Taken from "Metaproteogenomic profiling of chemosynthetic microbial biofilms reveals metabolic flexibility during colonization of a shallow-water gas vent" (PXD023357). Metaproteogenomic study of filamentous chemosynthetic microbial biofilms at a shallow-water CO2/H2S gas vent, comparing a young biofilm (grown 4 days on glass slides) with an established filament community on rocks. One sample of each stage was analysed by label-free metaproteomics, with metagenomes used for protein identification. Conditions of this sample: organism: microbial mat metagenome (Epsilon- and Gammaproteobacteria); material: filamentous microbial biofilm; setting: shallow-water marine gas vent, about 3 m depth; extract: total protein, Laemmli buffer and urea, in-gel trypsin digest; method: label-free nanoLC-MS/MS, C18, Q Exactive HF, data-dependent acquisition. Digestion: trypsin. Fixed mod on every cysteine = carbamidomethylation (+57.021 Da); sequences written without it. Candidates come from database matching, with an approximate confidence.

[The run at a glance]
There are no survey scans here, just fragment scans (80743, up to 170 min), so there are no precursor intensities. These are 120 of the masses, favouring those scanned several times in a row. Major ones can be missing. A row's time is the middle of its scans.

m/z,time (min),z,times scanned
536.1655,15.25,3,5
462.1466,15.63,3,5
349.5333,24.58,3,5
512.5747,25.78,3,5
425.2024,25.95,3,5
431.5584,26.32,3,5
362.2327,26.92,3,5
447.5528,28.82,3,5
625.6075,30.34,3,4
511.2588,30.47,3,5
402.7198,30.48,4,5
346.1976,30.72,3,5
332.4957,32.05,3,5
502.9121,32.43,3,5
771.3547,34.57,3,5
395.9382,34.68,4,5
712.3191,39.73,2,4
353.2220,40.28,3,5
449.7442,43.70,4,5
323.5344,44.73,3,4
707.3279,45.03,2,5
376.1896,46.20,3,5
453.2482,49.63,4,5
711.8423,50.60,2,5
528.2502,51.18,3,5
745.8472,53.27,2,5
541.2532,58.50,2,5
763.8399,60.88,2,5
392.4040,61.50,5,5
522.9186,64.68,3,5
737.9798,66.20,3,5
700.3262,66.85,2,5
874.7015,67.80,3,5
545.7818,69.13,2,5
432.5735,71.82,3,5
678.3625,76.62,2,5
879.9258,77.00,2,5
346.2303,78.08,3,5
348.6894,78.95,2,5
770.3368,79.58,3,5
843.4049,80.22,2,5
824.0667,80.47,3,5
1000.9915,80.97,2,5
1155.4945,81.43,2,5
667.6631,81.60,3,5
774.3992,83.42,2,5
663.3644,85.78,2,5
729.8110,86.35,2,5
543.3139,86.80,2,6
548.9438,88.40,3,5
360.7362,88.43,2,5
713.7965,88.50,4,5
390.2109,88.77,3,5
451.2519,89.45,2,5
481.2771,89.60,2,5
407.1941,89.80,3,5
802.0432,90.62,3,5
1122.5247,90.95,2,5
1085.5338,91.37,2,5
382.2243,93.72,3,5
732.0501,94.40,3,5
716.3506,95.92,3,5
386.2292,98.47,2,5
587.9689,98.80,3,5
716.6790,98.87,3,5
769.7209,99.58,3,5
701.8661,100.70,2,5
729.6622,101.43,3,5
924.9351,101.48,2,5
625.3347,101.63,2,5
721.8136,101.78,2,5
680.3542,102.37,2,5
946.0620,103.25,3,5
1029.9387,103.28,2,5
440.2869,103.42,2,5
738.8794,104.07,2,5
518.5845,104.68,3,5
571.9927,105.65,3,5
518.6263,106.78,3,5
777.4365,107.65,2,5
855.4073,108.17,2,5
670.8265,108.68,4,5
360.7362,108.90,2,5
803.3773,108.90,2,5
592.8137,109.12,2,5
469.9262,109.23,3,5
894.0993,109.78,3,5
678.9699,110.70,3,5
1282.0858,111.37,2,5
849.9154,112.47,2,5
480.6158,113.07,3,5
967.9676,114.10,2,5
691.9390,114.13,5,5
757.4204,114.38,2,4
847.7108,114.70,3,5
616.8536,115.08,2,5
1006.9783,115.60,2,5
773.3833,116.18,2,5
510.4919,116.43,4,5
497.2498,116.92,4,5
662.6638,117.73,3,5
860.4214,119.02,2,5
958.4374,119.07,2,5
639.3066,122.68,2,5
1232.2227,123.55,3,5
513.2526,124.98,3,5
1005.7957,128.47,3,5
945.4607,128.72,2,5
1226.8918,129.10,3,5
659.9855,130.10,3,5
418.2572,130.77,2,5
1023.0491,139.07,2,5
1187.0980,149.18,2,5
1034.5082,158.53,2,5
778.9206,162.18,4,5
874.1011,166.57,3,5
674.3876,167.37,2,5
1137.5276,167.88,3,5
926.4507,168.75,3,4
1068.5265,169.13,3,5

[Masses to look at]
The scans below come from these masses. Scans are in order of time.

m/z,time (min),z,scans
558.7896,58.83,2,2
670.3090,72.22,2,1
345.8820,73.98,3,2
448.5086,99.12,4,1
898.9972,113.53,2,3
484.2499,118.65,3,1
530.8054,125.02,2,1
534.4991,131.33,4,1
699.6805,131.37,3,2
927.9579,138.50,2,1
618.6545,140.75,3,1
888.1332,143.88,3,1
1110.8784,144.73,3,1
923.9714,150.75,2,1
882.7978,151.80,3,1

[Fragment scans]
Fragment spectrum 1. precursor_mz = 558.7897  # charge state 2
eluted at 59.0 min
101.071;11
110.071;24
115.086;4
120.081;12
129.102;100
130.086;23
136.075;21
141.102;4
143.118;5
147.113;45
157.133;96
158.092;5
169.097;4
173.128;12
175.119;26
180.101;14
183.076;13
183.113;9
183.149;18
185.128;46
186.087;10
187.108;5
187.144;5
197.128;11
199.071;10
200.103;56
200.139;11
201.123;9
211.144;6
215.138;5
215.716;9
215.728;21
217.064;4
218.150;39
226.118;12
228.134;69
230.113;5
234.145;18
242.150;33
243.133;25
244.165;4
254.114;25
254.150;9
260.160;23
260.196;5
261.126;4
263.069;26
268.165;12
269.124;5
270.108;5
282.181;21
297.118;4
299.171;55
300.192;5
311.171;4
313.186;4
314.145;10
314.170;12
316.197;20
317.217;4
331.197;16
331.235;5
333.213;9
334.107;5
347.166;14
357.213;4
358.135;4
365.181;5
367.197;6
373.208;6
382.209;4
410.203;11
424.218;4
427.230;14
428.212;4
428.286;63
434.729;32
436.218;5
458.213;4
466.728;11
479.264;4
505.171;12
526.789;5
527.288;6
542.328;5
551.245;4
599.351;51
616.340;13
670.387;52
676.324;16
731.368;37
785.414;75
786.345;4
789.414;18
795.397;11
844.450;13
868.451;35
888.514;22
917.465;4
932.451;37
Interpretation: ALM[Oxidation]DAGNPLAK (confidence 99%)
Marked peaks: 129.10 y1-H2O+, 130.09 y1-NH3+, 147.11 y1+, 157.13 a2+, 185.13 b2+, 200.14 y2-H2O+, 201.12 y2-NH3+, 218.15 y2+, 268.17 b3-CH4SO+, 269.12 internal GNP, 282.18 internal PLA, 331.24 y3+, 334.11 internal M[Oxidation]DA, 358.14 internal DAGN, 382.21 internal GNPL, 428.29 y4+, 434.73 y9-CH4SO++, 458.21 y9-NH3++, 466.73 y9++, 526.79 p-CH4SO++, 527.29 p-CH4SO++ isotope, 542.33 y5+, 599.35 y6+, 670.39 y7+, 785.41 y8+, 786.35 b8+, 868.45 y9-CH4SO+, 932.45 y9+

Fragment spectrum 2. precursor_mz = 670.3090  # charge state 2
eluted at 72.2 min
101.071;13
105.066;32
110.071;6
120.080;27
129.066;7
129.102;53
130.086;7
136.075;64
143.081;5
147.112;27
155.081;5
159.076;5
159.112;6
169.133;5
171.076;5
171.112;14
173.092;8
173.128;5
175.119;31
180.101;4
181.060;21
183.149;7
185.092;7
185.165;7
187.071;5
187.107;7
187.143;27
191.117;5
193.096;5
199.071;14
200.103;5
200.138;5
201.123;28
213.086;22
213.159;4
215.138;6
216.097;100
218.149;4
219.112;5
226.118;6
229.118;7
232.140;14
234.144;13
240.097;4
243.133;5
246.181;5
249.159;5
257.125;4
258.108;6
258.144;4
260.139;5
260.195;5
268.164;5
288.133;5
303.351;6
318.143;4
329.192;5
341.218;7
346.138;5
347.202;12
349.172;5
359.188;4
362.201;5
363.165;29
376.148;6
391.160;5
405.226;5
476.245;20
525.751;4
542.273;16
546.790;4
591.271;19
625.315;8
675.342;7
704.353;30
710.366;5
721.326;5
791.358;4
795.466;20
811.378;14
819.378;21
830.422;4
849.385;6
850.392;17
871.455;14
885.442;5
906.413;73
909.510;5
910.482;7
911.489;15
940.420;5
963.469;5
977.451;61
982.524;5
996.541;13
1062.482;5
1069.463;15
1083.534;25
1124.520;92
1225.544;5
Interpretation: SQFASDLDEATR (confidence 99%)
Marked peaks: 101.07 Q immonium, 120.08 F immonium, 175.12 y1+, 199.07 b2-NH3+, 216.10 b2+, 329.19 y3-H2O+, 346.14 b3-NH3+, 347.20 y3+, 363.17 b3+, 476.25 y4+, 591.27 y5+, 704.35 y6+, 819.38 y7+, 906.41 y8+, 977.45 y9+, 1124.52 y10+

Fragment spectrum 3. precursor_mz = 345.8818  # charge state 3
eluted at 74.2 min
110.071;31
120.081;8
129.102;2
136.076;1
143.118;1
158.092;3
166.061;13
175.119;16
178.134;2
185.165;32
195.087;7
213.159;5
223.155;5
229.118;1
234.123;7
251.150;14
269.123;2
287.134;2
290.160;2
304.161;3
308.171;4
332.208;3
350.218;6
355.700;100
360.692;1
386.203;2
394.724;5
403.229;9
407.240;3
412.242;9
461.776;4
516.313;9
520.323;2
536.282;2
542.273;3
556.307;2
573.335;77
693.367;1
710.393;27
Interpretation: LVIHGLVER (confidence 99%)
Marked peaks: 110.07 H immonium, 158.09 y1-NH3+, 175.12 y1+, 185.17 a2+, 195.09 internal HG, 213.16 b2+, 223.16 internal IH-CO, 229.12 internal VE, 251.15 internal IH, 287.13 y2-NH3+, 304.16 y2+, 308.17 internal IHG, 350.22 internal VIH, 355.70 y6++, 386.20 y3-NH3+, 403.23 y3+, 407.24 internal VIHG, 412.24 y7++, 461.78 y8++, 516.31 y4+, 520.32 b5+, 556.31 y5-NH3+, 573.34 y5+, 693.37 y6-NH3+, 710.39 y6+

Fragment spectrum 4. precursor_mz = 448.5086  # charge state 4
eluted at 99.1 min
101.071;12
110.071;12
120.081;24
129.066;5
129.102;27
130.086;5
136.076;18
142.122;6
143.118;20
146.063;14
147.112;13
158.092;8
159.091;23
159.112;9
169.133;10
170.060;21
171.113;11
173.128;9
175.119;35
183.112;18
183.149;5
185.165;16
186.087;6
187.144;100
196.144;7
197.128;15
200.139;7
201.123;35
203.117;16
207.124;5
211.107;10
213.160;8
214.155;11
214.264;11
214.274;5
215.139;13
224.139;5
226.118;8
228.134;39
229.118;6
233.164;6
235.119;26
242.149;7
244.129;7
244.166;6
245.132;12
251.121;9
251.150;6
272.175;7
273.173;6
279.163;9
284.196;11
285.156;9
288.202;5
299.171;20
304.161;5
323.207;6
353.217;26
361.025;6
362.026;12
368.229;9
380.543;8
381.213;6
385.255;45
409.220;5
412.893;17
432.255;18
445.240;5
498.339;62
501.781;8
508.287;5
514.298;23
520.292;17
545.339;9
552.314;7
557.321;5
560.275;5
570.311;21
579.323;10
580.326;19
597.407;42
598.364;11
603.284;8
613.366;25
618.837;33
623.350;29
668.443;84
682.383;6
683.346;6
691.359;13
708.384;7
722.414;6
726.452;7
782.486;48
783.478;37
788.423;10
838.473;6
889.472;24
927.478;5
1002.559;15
Interpretation: TIQIVPHITNEIKER (confidence 99%)
Marked peaks: 101.07 Q immonium, 110.07 H immonium, 158.09 y1-NH3+, 175.12 y1+, 187.14 a2+, 197.13 b2-H2O+, 215.14 b2+, 273.17 y4++, 304.16 y2+, 380.54 y9+++, 412.89 y10+++, 432.26 y3+, 445.24 y7++, 501.78 y8++, 545.34 y4+, 570.31 y9++, 618.84 y10++, 788.42 y6+, 889.47 y7+, 1002.56 y8+

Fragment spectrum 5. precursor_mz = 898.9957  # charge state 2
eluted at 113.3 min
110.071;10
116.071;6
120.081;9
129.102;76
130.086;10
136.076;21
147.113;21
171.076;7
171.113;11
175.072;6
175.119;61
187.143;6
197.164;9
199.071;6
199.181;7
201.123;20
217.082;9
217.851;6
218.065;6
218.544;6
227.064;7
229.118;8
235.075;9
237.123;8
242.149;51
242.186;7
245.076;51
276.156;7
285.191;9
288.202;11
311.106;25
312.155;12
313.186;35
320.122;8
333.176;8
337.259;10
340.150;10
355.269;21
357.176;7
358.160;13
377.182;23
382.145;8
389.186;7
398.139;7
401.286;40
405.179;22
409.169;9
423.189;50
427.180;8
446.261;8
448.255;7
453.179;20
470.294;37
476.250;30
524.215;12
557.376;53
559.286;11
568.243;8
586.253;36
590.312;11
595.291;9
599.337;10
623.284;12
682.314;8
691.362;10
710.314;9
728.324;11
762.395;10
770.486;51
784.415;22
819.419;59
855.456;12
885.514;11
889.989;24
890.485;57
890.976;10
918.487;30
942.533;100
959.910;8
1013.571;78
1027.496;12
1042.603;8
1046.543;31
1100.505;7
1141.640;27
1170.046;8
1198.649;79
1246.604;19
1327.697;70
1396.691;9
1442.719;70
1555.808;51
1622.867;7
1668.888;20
Interpretation: KILDN[Deamidated]GQAGDNVGLLLR (confidence 55%) or KILDNGQAGDN[Deamidated]VGLLLR (confidence 10%)
Too few site-determining ions to place the modification firmly.
Marked peaks, taking the likeliest candidate: 175.12 y1+, 242.19 b2+, 288.20 y2+, 337.26 b3-H2O+, 355.27 b3+, 401.29 y3+, 470.29 b4+, 889.99 p-H2O++, 890.49 p-NH3++, 1327.70 y13+, 1396.69 b14+, 1442.72 y14+, 1555.81 y15+, 1622.87 b16+, 1668.89 y16+

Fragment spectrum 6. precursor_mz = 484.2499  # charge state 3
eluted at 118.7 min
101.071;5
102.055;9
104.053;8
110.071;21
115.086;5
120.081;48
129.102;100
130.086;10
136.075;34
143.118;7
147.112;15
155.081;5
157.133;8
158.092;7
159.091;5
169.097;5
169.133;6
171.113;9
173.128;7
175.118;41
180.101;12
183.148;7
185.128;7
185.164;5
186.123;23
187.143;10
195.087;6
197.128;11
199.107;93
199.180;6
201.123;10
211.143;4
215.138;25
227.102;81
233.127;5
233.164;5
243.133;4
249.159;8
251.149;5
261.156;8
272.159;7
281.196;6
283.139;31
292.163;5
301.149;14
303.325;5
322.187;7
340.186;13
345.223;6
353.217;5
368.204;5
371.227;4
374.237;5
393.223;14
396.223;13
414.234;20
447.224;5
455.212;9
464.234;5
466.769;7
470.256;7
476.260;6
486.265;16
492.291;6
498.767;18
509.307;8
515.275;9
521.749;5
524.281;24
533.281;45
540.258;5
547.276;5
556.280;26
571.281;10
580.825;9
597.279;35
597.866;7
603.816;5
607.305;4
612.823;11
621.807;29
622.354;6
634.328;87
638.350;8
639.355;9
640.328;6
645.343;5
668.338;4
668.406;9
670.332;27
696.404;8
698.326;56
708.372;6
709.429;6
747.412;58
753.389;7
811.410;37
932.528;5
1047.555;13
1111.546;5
Interpretation: PELDGKLTGMSFR (confidence 99%)
Marked peaks: 102.06 E immonium, 104.05 M immonium, 120.08 F immonium, 158.09 y1-NH3+, 175.12 y1+, 199.11 a2+, 227.10 b2+, 272.16 internal LTG, 301.15 internal DGK, 322.19 y2+, 340.19 b3+, 368.20 b7-H2O++, 414.23 internal LDGK, 455.21 b4+, 470.26 y8++, 498.77 y9++, 540.26 y4+, 547.28 y10-H2O++, 556.28 y10++, 597.28 y5+, 603.82 y11-H2O++, 612.82 y11++, 640.33 b6+, 668.34 y12-H2O++, 698.33 y6+, 811.41 y7+, 1111.55 y10+

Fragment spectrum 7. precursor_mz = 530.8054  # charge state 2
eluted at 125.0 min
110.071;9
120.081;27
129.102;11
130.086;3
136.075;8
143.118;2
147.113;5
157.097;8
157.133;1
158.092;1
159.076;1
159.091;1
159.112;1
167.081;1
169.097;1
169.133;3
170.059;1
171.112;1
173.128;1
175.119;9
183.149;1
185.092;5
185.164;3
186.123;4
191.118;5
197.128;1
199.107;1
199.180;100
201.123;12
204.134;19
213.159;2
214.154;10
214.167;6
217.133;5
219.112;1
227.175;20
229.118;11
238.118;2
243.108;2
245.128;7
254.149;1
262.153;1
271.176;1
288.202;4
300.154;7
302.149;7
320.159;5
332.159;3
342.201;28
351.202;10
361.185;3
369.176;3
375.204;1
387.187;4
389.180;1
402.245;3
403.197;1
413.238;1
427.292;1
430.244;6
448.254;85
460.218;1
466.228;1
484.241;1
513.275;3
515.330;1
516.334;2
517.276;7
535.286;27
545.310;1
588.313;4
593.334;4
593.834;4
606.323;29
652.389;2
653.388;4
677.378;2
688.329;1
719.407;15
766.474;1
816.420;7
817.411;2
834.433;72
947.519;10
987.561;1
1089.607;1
Interpretation: unassigned

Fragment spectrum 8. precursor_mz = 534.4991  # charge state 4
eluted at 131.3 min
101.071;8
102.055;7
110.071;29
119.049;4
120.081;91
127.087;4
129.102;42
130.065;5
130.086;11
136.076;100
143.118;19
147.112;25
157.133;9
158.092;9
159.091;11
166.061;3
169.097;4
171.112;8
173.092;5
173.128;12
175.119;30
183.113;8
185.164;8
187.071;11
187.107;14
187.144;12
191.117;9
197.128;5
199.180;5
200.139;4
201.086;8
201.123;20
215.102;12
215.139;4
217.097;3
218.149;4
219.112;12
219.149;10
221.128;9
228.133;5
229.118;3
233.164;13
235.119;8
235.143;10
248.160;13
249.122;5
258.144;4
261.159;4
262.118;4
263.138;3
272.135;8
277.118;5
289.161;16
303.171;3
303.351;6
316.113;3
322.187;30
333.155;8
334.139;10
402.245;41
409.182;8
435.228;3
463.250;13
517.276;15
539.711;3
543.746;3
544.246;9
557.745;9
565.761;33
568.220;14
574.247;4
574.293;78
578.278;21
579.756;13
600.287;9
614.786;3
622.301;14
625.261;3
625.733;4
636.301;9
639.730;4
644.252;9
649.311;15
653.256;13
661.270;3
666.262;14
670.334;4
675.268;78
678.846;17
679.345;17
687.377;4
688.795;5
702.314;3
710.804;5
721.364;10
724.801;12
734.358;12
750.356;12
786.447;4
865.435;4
Interpretation: VDVFTPEDHVGDVIGDLNR + a calcium ion in place of two protons (+37.947 Da) (site open) (confidence 40%)
Marked peaks: 102.06 E immonium, 110.07 H immonium, 120.08 F immonium, 158.09 y1-NH3+, 175.12 y1+, 187.11 a2+, 215.10 b2+, 272.14 y2-NH3+, 289.16 y2+, 402.25 y3+, 409.18 internal DHVG, 517.28 y4+, 574.29 y5+, 666.26 b12-H2O++, 675.27 b12++, 687.38 y6+, 724.80 b13++, 786.45 y7+

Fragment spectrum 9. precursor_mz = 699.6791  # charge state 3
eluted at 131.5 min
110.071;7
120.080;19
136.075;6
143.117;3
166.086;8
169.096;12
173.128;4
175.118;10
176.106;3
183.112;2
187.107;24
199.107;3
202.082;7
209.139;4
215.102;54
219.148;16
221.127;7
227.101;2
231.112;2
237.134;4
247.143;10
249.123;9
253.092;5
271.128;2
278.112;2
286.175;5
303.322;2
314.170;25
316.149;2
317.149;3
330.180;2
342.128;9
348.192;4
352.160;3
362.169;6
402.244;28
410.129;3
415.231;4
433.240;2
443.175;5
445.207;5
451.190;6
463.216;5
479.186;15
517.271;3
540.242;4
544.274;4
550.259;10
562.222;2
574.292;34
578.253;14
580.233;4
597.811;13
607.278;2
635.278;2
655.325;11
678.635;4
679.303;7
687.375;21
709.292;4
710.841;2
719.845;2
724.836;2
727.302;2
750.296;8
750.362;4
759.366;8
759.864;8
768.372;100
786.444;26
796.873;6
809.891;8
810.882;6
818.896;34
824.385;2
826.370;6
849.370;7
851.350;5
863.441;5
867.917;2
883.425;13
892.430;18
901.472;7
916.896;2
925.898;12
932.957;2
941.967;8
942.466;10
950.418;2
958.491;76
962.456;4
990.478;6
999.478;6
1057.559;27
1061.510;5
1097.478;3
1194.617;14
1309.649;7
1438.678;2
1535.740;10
Interpretation: VDVFTPEDHVGDVIGDLNR (confidence 99%)
Marked peaks: 110.07 H immonium, 120.08 F immonium, 175.12 y1+, 187.11 a2+, 199.11 internal TP, 209.14 internal HV-CO, 215.10 b2+, 219.15 internal VF-CO, 221.13 internal FT-CO, 227.10 internal PE, 231.11 internal FT-H2O, 237.13 internal HV, 247.14 internal VF, 249.12 internal FT, 253.09 internal DH, 286.18 a3+, 314.17 b3+, 330.18 internal VFT-H2O, 342.13 internal PED, 348.19 internal VFT, 352.16 internal DHV, 362.17 internal DVF, 402.24 y3+, 443.18 internal TPED, 463.22 internal DVFT, 479.19 internal PEDH, 517.27 y4+, 544.27 b5-H2O+, 574.29 y5+, 578.25 internal PEDHV, 597.81 y11++, 635.28 internal PEDHVG, 655.33 y12++, 687.38 y6+, 710.84 y13-H2O++, 719.85 y13++, 759.37 y14-H2O++, 759.86 y14-NH3++, 768.37 y14++, 786.44 y7+, 809.89 y15-H2O++, 818.90 y15++, 883.43 y16-H2O++, 892.43 y16++, 901.47 y8+, 932.96 y17-H2O++, 941.97 y17++, 942.47 y17++ isotope, 958.49 y9+, 990.48 y18-H2O++, 999.48 y18++, 1057.56 y10+, 1194.62 y11+, 1309.65 y12+, 1438.68 y13+, 1535.74 y14+

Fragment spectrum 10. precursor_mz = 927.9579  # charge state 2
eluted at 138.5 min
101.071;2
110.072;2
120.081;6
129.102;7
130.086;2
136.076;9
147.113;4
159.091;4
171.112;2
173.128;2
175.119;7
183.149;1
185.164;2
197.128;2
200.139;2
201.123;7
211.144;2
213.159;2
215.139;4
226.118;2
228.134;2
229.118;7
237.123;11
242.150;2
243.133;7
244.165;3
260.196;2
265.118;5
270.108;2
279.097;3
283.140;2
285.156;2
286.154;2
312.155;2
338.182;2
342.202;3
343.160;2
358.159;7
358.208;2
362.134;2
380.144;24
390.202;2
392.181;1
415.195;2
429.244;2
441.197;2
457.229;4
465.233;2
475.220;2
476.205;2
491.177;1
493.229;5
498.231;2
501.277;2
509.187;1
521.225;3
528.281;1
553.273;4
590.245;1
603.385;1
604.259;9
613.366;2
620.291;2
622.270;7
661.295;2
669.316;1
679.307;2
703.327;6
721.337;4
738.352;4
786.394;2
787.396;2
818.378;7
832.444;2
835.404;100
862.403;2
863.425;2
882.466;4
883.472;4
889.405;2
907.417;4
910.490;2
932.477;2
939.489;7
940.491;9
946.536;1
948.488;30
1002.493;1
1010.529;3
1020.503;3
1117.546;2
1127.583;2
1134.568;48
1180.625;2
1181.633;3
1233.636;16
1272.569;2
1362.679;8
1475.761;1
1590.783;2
Interpretation: TYDLEVWLPGQQSYR (confidence 99%)
Marked peaks: 101.07 Q immonium, 136.08 Y immonium, 159.09 W immonium, 175.12 y1+, 183.15 internal LP-CO, 201.12 internal DL-CO, 211.14 internal LP, 215.14 internal LE-CO, 229.12 internal DL, 237.12 a2+, 243.13 internal LE, 265.12 b2+, 279.10 internal YD, 283.14 internal PGQ, 286.15 internal VW, 338.18 y2+, 342.20 internal LEV, 358.16 internal DLE, 362.13 b3-H2O+, 380.14 b3+, 392.18 internal YDL, 415.20 internal EVW, 457.23 internal DLEV, 465.23 a4+, 475.22 b4-H2O+, 493.23 b4+, 498.23 internal PGQQS, 521.23 internal YDLE, 528.28 internal LEVW, 553.27 y4+, 604.26 b5-H2O+, 622.27 b5+, 661.30 internal PGQQSY, 703.33 b6-H2O+, 721.34 b6+, 738.35 y6+, 818.38 y7-NH3+, 835.40 y7+, 889.41 b7-H2O+, 907.42 b7+, 948.49 y8+, 1002.49 b8-H2O+, 1020.50 b8+, 1117.55 b9+, 1134.57 y9+, 1233.64 y10+, 1362.68 y11+, 1475.76 y12+, 1590.78 y13+

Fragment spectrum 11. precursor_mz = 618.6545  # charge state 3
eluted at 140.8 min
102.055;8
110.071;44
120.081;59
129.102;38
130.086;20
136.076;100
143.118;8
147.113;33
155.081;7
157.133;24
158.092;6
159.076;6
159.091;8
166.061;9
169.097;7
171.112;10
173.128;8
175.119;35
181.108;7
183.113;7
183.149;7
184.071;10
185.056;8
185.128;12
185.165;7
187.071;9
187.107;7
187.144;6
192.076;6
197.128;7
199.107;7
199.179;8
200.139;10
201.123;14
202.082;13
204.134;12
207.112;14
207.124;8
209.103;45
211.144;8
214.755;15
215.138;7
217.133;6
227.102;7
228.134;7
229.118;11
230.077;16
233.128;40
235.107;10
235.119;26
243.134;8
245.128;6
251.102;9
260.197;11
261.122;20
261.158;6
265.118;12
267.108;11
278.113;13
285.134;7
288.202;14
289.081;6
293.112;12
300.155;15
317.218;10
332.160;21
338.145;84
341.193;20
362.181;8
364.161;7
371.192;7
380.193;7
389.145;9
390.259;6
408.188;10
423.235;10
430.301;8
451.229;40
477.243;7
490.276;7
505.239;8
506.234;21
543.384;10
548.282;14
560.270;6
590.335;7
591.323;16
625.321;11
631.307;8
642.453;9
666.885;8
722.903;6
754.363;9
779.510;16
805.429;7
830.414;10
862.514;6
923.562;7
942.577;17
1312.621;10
Interpretation: NDYEYNIYHVLIGIK (confidence 99%)
Marked peaks: 102.06 E immonium, 110.07 H immonium, 129.10 y1-H2O+, 130.09 y1-NH3+, 136.08 Y immonium, 147.11 y1+, 202.08 a2+, 230.08 b2+, 260.20 y2+, 317.22 y3+, 390.26 y7++, 430.30 y4+, 543.38 y5+, 642.45 y6+, 666.89 y11++, 779.51 y7+, 942.58 y8+

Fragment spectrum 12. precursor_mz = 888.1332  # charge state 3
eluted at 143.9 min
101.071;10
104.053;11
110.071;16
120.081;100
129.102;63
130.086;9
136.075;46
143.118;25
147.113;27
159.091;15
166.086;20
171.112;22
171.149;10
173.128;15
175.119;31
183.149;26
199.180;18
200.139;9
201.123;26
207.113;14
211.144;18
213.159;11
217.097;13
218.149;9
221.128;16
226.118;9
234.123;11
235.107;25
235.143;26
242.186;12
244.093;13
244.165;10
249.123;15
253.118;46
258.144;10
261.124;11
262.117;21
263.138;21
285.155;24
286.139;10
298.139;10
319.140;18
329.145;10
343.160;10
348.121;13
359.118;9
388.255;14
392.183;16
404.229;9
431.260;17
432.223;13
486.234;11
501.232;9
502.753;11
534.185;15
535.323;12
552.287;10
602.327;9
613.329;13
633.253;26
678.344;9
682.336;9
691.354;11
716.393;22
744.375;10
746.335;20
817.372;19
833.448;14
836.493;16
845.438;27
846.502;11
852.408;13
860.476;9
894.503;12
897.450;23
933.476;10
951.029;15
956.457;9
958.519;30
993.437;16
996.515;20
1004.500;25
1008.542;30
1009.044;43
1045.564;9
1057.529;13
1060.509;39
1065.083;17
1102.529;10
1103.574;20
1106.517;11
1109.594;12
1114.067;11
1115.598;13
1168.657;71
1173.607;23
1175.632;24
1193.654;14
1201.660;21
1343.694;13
Interpretation: VYEVGKEQAVLM[Oxidation]MPILEGLDGVQK (confidence 75%) or VYEVGKEQAVLMM[Oxidation]PILEGLDGVQK (confidence 25%)
Too few site-determining ions to place the modification firmly.
Marked peaks, taking the likeliest candidate: 101.07 Q immonium, 104.05 M immonium, 129.10 y1-H2O+, 130.09 y1-NH3+, 136.08 Y immonium, 147.11 y1+, 235.14 a2+, 258.14 y2-NH3+, 263.14 b2+, 285.16 internal GVQ, 286.14 internal EVG, 329.15 internal EQA, 343.16 internal GLDG, 392.18 b3+, 431.26 y4+, 502.75 b9++, 552.29 b10++, 682.34 b12++, 716.39 y7+, 845.44 y8+, 933.48 b8+, 958.52 y9+, 1004.50 b9+, 1103.57 b10+, 1168.66 y11+

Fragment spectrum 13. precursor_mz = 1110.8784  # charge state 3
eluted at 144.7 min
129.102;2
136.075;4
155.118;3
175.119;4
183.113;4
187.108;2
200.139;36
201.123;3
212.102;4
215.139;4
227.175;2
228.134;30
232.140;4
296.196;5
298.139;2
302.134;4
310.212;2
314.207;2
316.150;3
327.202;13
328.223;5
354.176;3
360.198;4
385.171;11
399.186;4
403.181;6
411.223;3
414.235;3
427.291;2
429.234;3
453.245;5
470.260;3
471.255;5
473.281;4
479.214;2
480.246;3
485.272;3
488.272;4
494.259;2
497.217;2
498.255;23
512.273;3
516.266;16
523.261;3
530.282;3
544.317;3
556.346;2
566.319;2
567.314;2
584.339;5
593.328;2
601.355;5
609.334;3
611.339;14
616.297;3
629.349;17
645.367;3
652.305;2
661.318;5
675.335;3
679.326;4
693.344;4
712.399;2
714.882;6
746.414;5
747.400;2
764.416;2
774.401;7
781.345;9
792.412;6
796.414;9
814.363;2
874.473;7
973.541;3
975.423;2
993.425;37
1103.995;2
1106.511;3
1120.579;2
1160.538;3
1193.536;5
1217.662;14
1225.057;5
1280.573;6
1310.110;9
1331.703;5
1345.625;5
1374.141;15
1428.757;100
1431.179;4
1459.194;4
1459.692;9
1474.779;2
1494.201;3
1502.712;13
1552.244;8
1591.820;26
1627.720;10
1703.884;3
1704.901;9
Interpretation: unidentified

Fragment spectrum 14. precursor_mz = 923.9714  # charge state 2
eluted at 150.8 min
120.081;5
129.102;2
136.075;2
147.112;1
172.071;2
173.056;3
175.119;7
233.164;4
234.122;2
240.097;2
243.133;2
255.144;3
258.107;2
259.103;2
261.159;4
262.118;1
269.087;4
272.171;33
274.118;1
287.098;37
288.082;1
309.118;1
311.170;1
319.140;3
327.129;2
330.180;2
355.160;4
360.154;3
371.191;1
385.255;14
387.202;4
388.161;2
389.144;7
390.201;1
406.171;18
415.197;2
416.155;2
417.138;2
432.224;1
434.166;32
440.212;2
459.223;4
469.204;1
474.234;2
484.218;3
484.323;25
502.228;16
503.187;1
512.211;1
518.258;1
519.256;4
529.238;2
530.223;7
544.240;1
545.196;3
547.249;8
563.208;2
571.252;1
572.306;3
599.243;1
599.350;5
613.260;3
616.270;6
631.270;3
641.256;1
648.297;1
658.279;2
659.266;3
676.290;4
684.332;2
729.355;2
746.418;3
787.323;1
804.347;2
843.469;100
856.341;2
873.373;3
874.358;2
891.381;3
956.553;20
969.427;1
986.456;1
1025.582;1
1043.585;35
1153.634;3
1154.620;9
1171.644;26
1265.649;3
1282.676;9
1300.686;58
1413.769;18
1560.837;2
Interpretation: DGNFIEQSLPFDVIPR (confidence 99%)
Marked peaks: 120.08 F immonium, 172.07 internal GN, 173.06 b2+, 175.12 y1+, 233.16 internal FI-CO, 234.12 internal NF-CO, 240.10 internal EQ-H2O, 243.13 internal IE, 255.14 y2-NH3+, 258.11 internal EQ, 259.10 a3+, 261.16 internal FI, 262.12 internal NF, 269.09 b3-H2O+, 272.17 y2+, 287.10 b3+, 319.14 internal GNF, 360.15 internal PFD, 371.19 internal IEQ, 385.26 y3+, 390.20 internal FIE, 406.17 a4+, 416.16 b4-H2O+, 417.14 b4-NH3+, 432.22 internal GNFI, 434.17 b4+, 459.22 internal PFDV, 484.32 y4+, 518.26 internal FIEQ, 519.26 a5+, 529.24 b5-H2O+, 530.22 b5-NH3+, 547.25 b5+, 572.31 internal PFDVI, 599.35 y5+, 648.30 a6+, 658.28 b6-H2O+, 659.27 b6-NH3+, 676.29 b6+, 746.42 y6+, 787.32 b7-NH3+, 804.35 b7+, 843.47 y7+, 873.37 b8-H2O+, 874.36 b8-NH3+, 891.38 b8+, 956.55 y8+, 986.46 b9-H2O+, 1025.58 y9-H2O+, 1043.59 y9+, 1153.63 y10-H2O+, 1154.62 y10-NH3+, 1171.64 y10+, 1282.68 y11-H2O+, 1300.69 y11+, 1413.77 y12+, 1560.84 y13+

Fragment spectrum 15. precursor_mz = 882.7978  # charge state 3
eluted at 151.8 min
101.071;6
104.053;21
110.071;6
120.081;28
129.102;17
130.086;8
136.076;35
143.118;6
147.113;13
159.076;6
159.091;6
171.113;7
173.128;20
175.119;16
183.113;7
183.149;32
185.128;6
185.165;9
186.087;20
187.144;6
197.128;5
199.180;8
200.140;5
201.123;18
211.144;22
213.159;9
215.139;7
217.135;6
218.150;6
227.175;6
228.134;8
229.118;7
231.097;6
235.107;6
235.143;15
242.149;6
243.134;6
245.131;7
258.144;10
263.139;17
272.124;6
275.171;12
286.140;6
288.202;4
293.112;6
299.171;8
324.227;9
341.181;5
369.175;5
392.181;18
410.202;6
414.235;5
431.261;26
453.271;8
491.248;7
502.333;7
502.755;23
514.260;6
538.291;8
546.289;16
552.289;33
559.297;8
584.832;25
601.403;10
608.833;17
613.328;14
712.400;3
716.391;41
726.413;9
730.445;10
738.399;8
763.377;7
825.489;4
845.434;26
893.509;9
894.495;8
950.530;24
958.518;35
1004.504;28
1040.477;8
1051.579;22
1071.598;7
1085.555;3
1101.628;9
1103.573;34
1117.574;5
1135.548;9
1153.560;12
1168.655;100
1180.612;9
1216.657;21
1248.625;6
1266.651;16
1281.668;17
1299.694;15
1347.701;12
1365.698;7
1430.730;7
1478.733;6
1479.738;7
Interpretation: VYEVGKEQAVLMMPILEGLDGVQK (confidence 99%)
Marked peaks: 101.07 Q immonium, 104.05 M immonium, 129.10 y1-H2O+, 130.09 y1-NH3+, 136.08 Y immonium, 143.12 internal AV-CO, 147.11 y1+, 171.11 internal AV, 183.15 internal PI-CO, 185.17 internal VL-CO, 199.18 internal IL-CO, 200.14 internal VQ-CO, 201.12 internal EV-CO, 211.14 internal PI, 213.16 internal VL, 215.14 internal LE-CO, 227.18 internal IL, 228.13 internal VQ, 229.12 internal EV, 235.14 a2+, 243.13 internal LE, 245.13 b2-H2O+, 258.14 y2-NH3+, 263.14 b2+, 272.12 internal DGV, 275.17 y2+, 286.14 internal EVG, 293.11 internal YE, 299.17 internal QAV, 324.23 internal PIL, 392.18 b3+, 414.24 y4-NH3+, 431.26 y4+, 453.27 internal PILE, 491.25 b4+, 502.76 b9++, 546.29 y5+, 552.29 b10++, 584.83 y11++, 608.83 b11++, 716.39 y7+, 845.43 y8+, 958.52 y9+, 1004.50 b9+, 1071.60 y10+, 1085.56 b10-H2O+, 1103.57 b10+, 1168.66 y11+, 1216.66 b11+, 1299.69 y12+, 1347.70 b12+, 1430.73 y13+, 1478.73 b13+, 1479.74 b13+ isotope

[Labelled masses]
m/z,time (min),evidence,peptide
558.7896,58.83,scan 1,ALM[Oxidation]DAGNPLAK
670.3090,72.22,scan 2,SQFASDLDEATR
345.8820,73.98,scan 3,LVIHGLVER
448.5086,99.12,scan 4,TIQIVPHITNEIKER
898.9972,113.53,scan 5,KILDN[Deamidated]GQAGDNVGLLLR (uncertain)
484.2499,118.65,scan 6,PELDGKLTGMSFR
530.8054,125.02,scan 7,unlabelled
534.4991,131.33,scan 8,VDVFTPEDHVGDVIGDLNR + a calcium ion in place of two protons (+37.947 Da) (site open) (only a guess)
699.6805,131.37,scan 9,VDVFTPEDHVGDVIGDLNR
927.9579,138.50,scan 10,TYDLEVWLPGQQSYR
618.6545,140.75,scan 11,NDYEYNIYHVLIGIK
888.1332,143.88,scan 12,VYEVGKEQAVLM[Oxidation]MPILEGLDGVQK (site uncertain)
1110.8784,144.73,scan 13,unlabelled
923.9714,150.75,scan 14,DGNFIEQSLPFDVIPR
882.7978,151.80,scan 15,VYEVGKEQAVLMMPILEGLDGVQK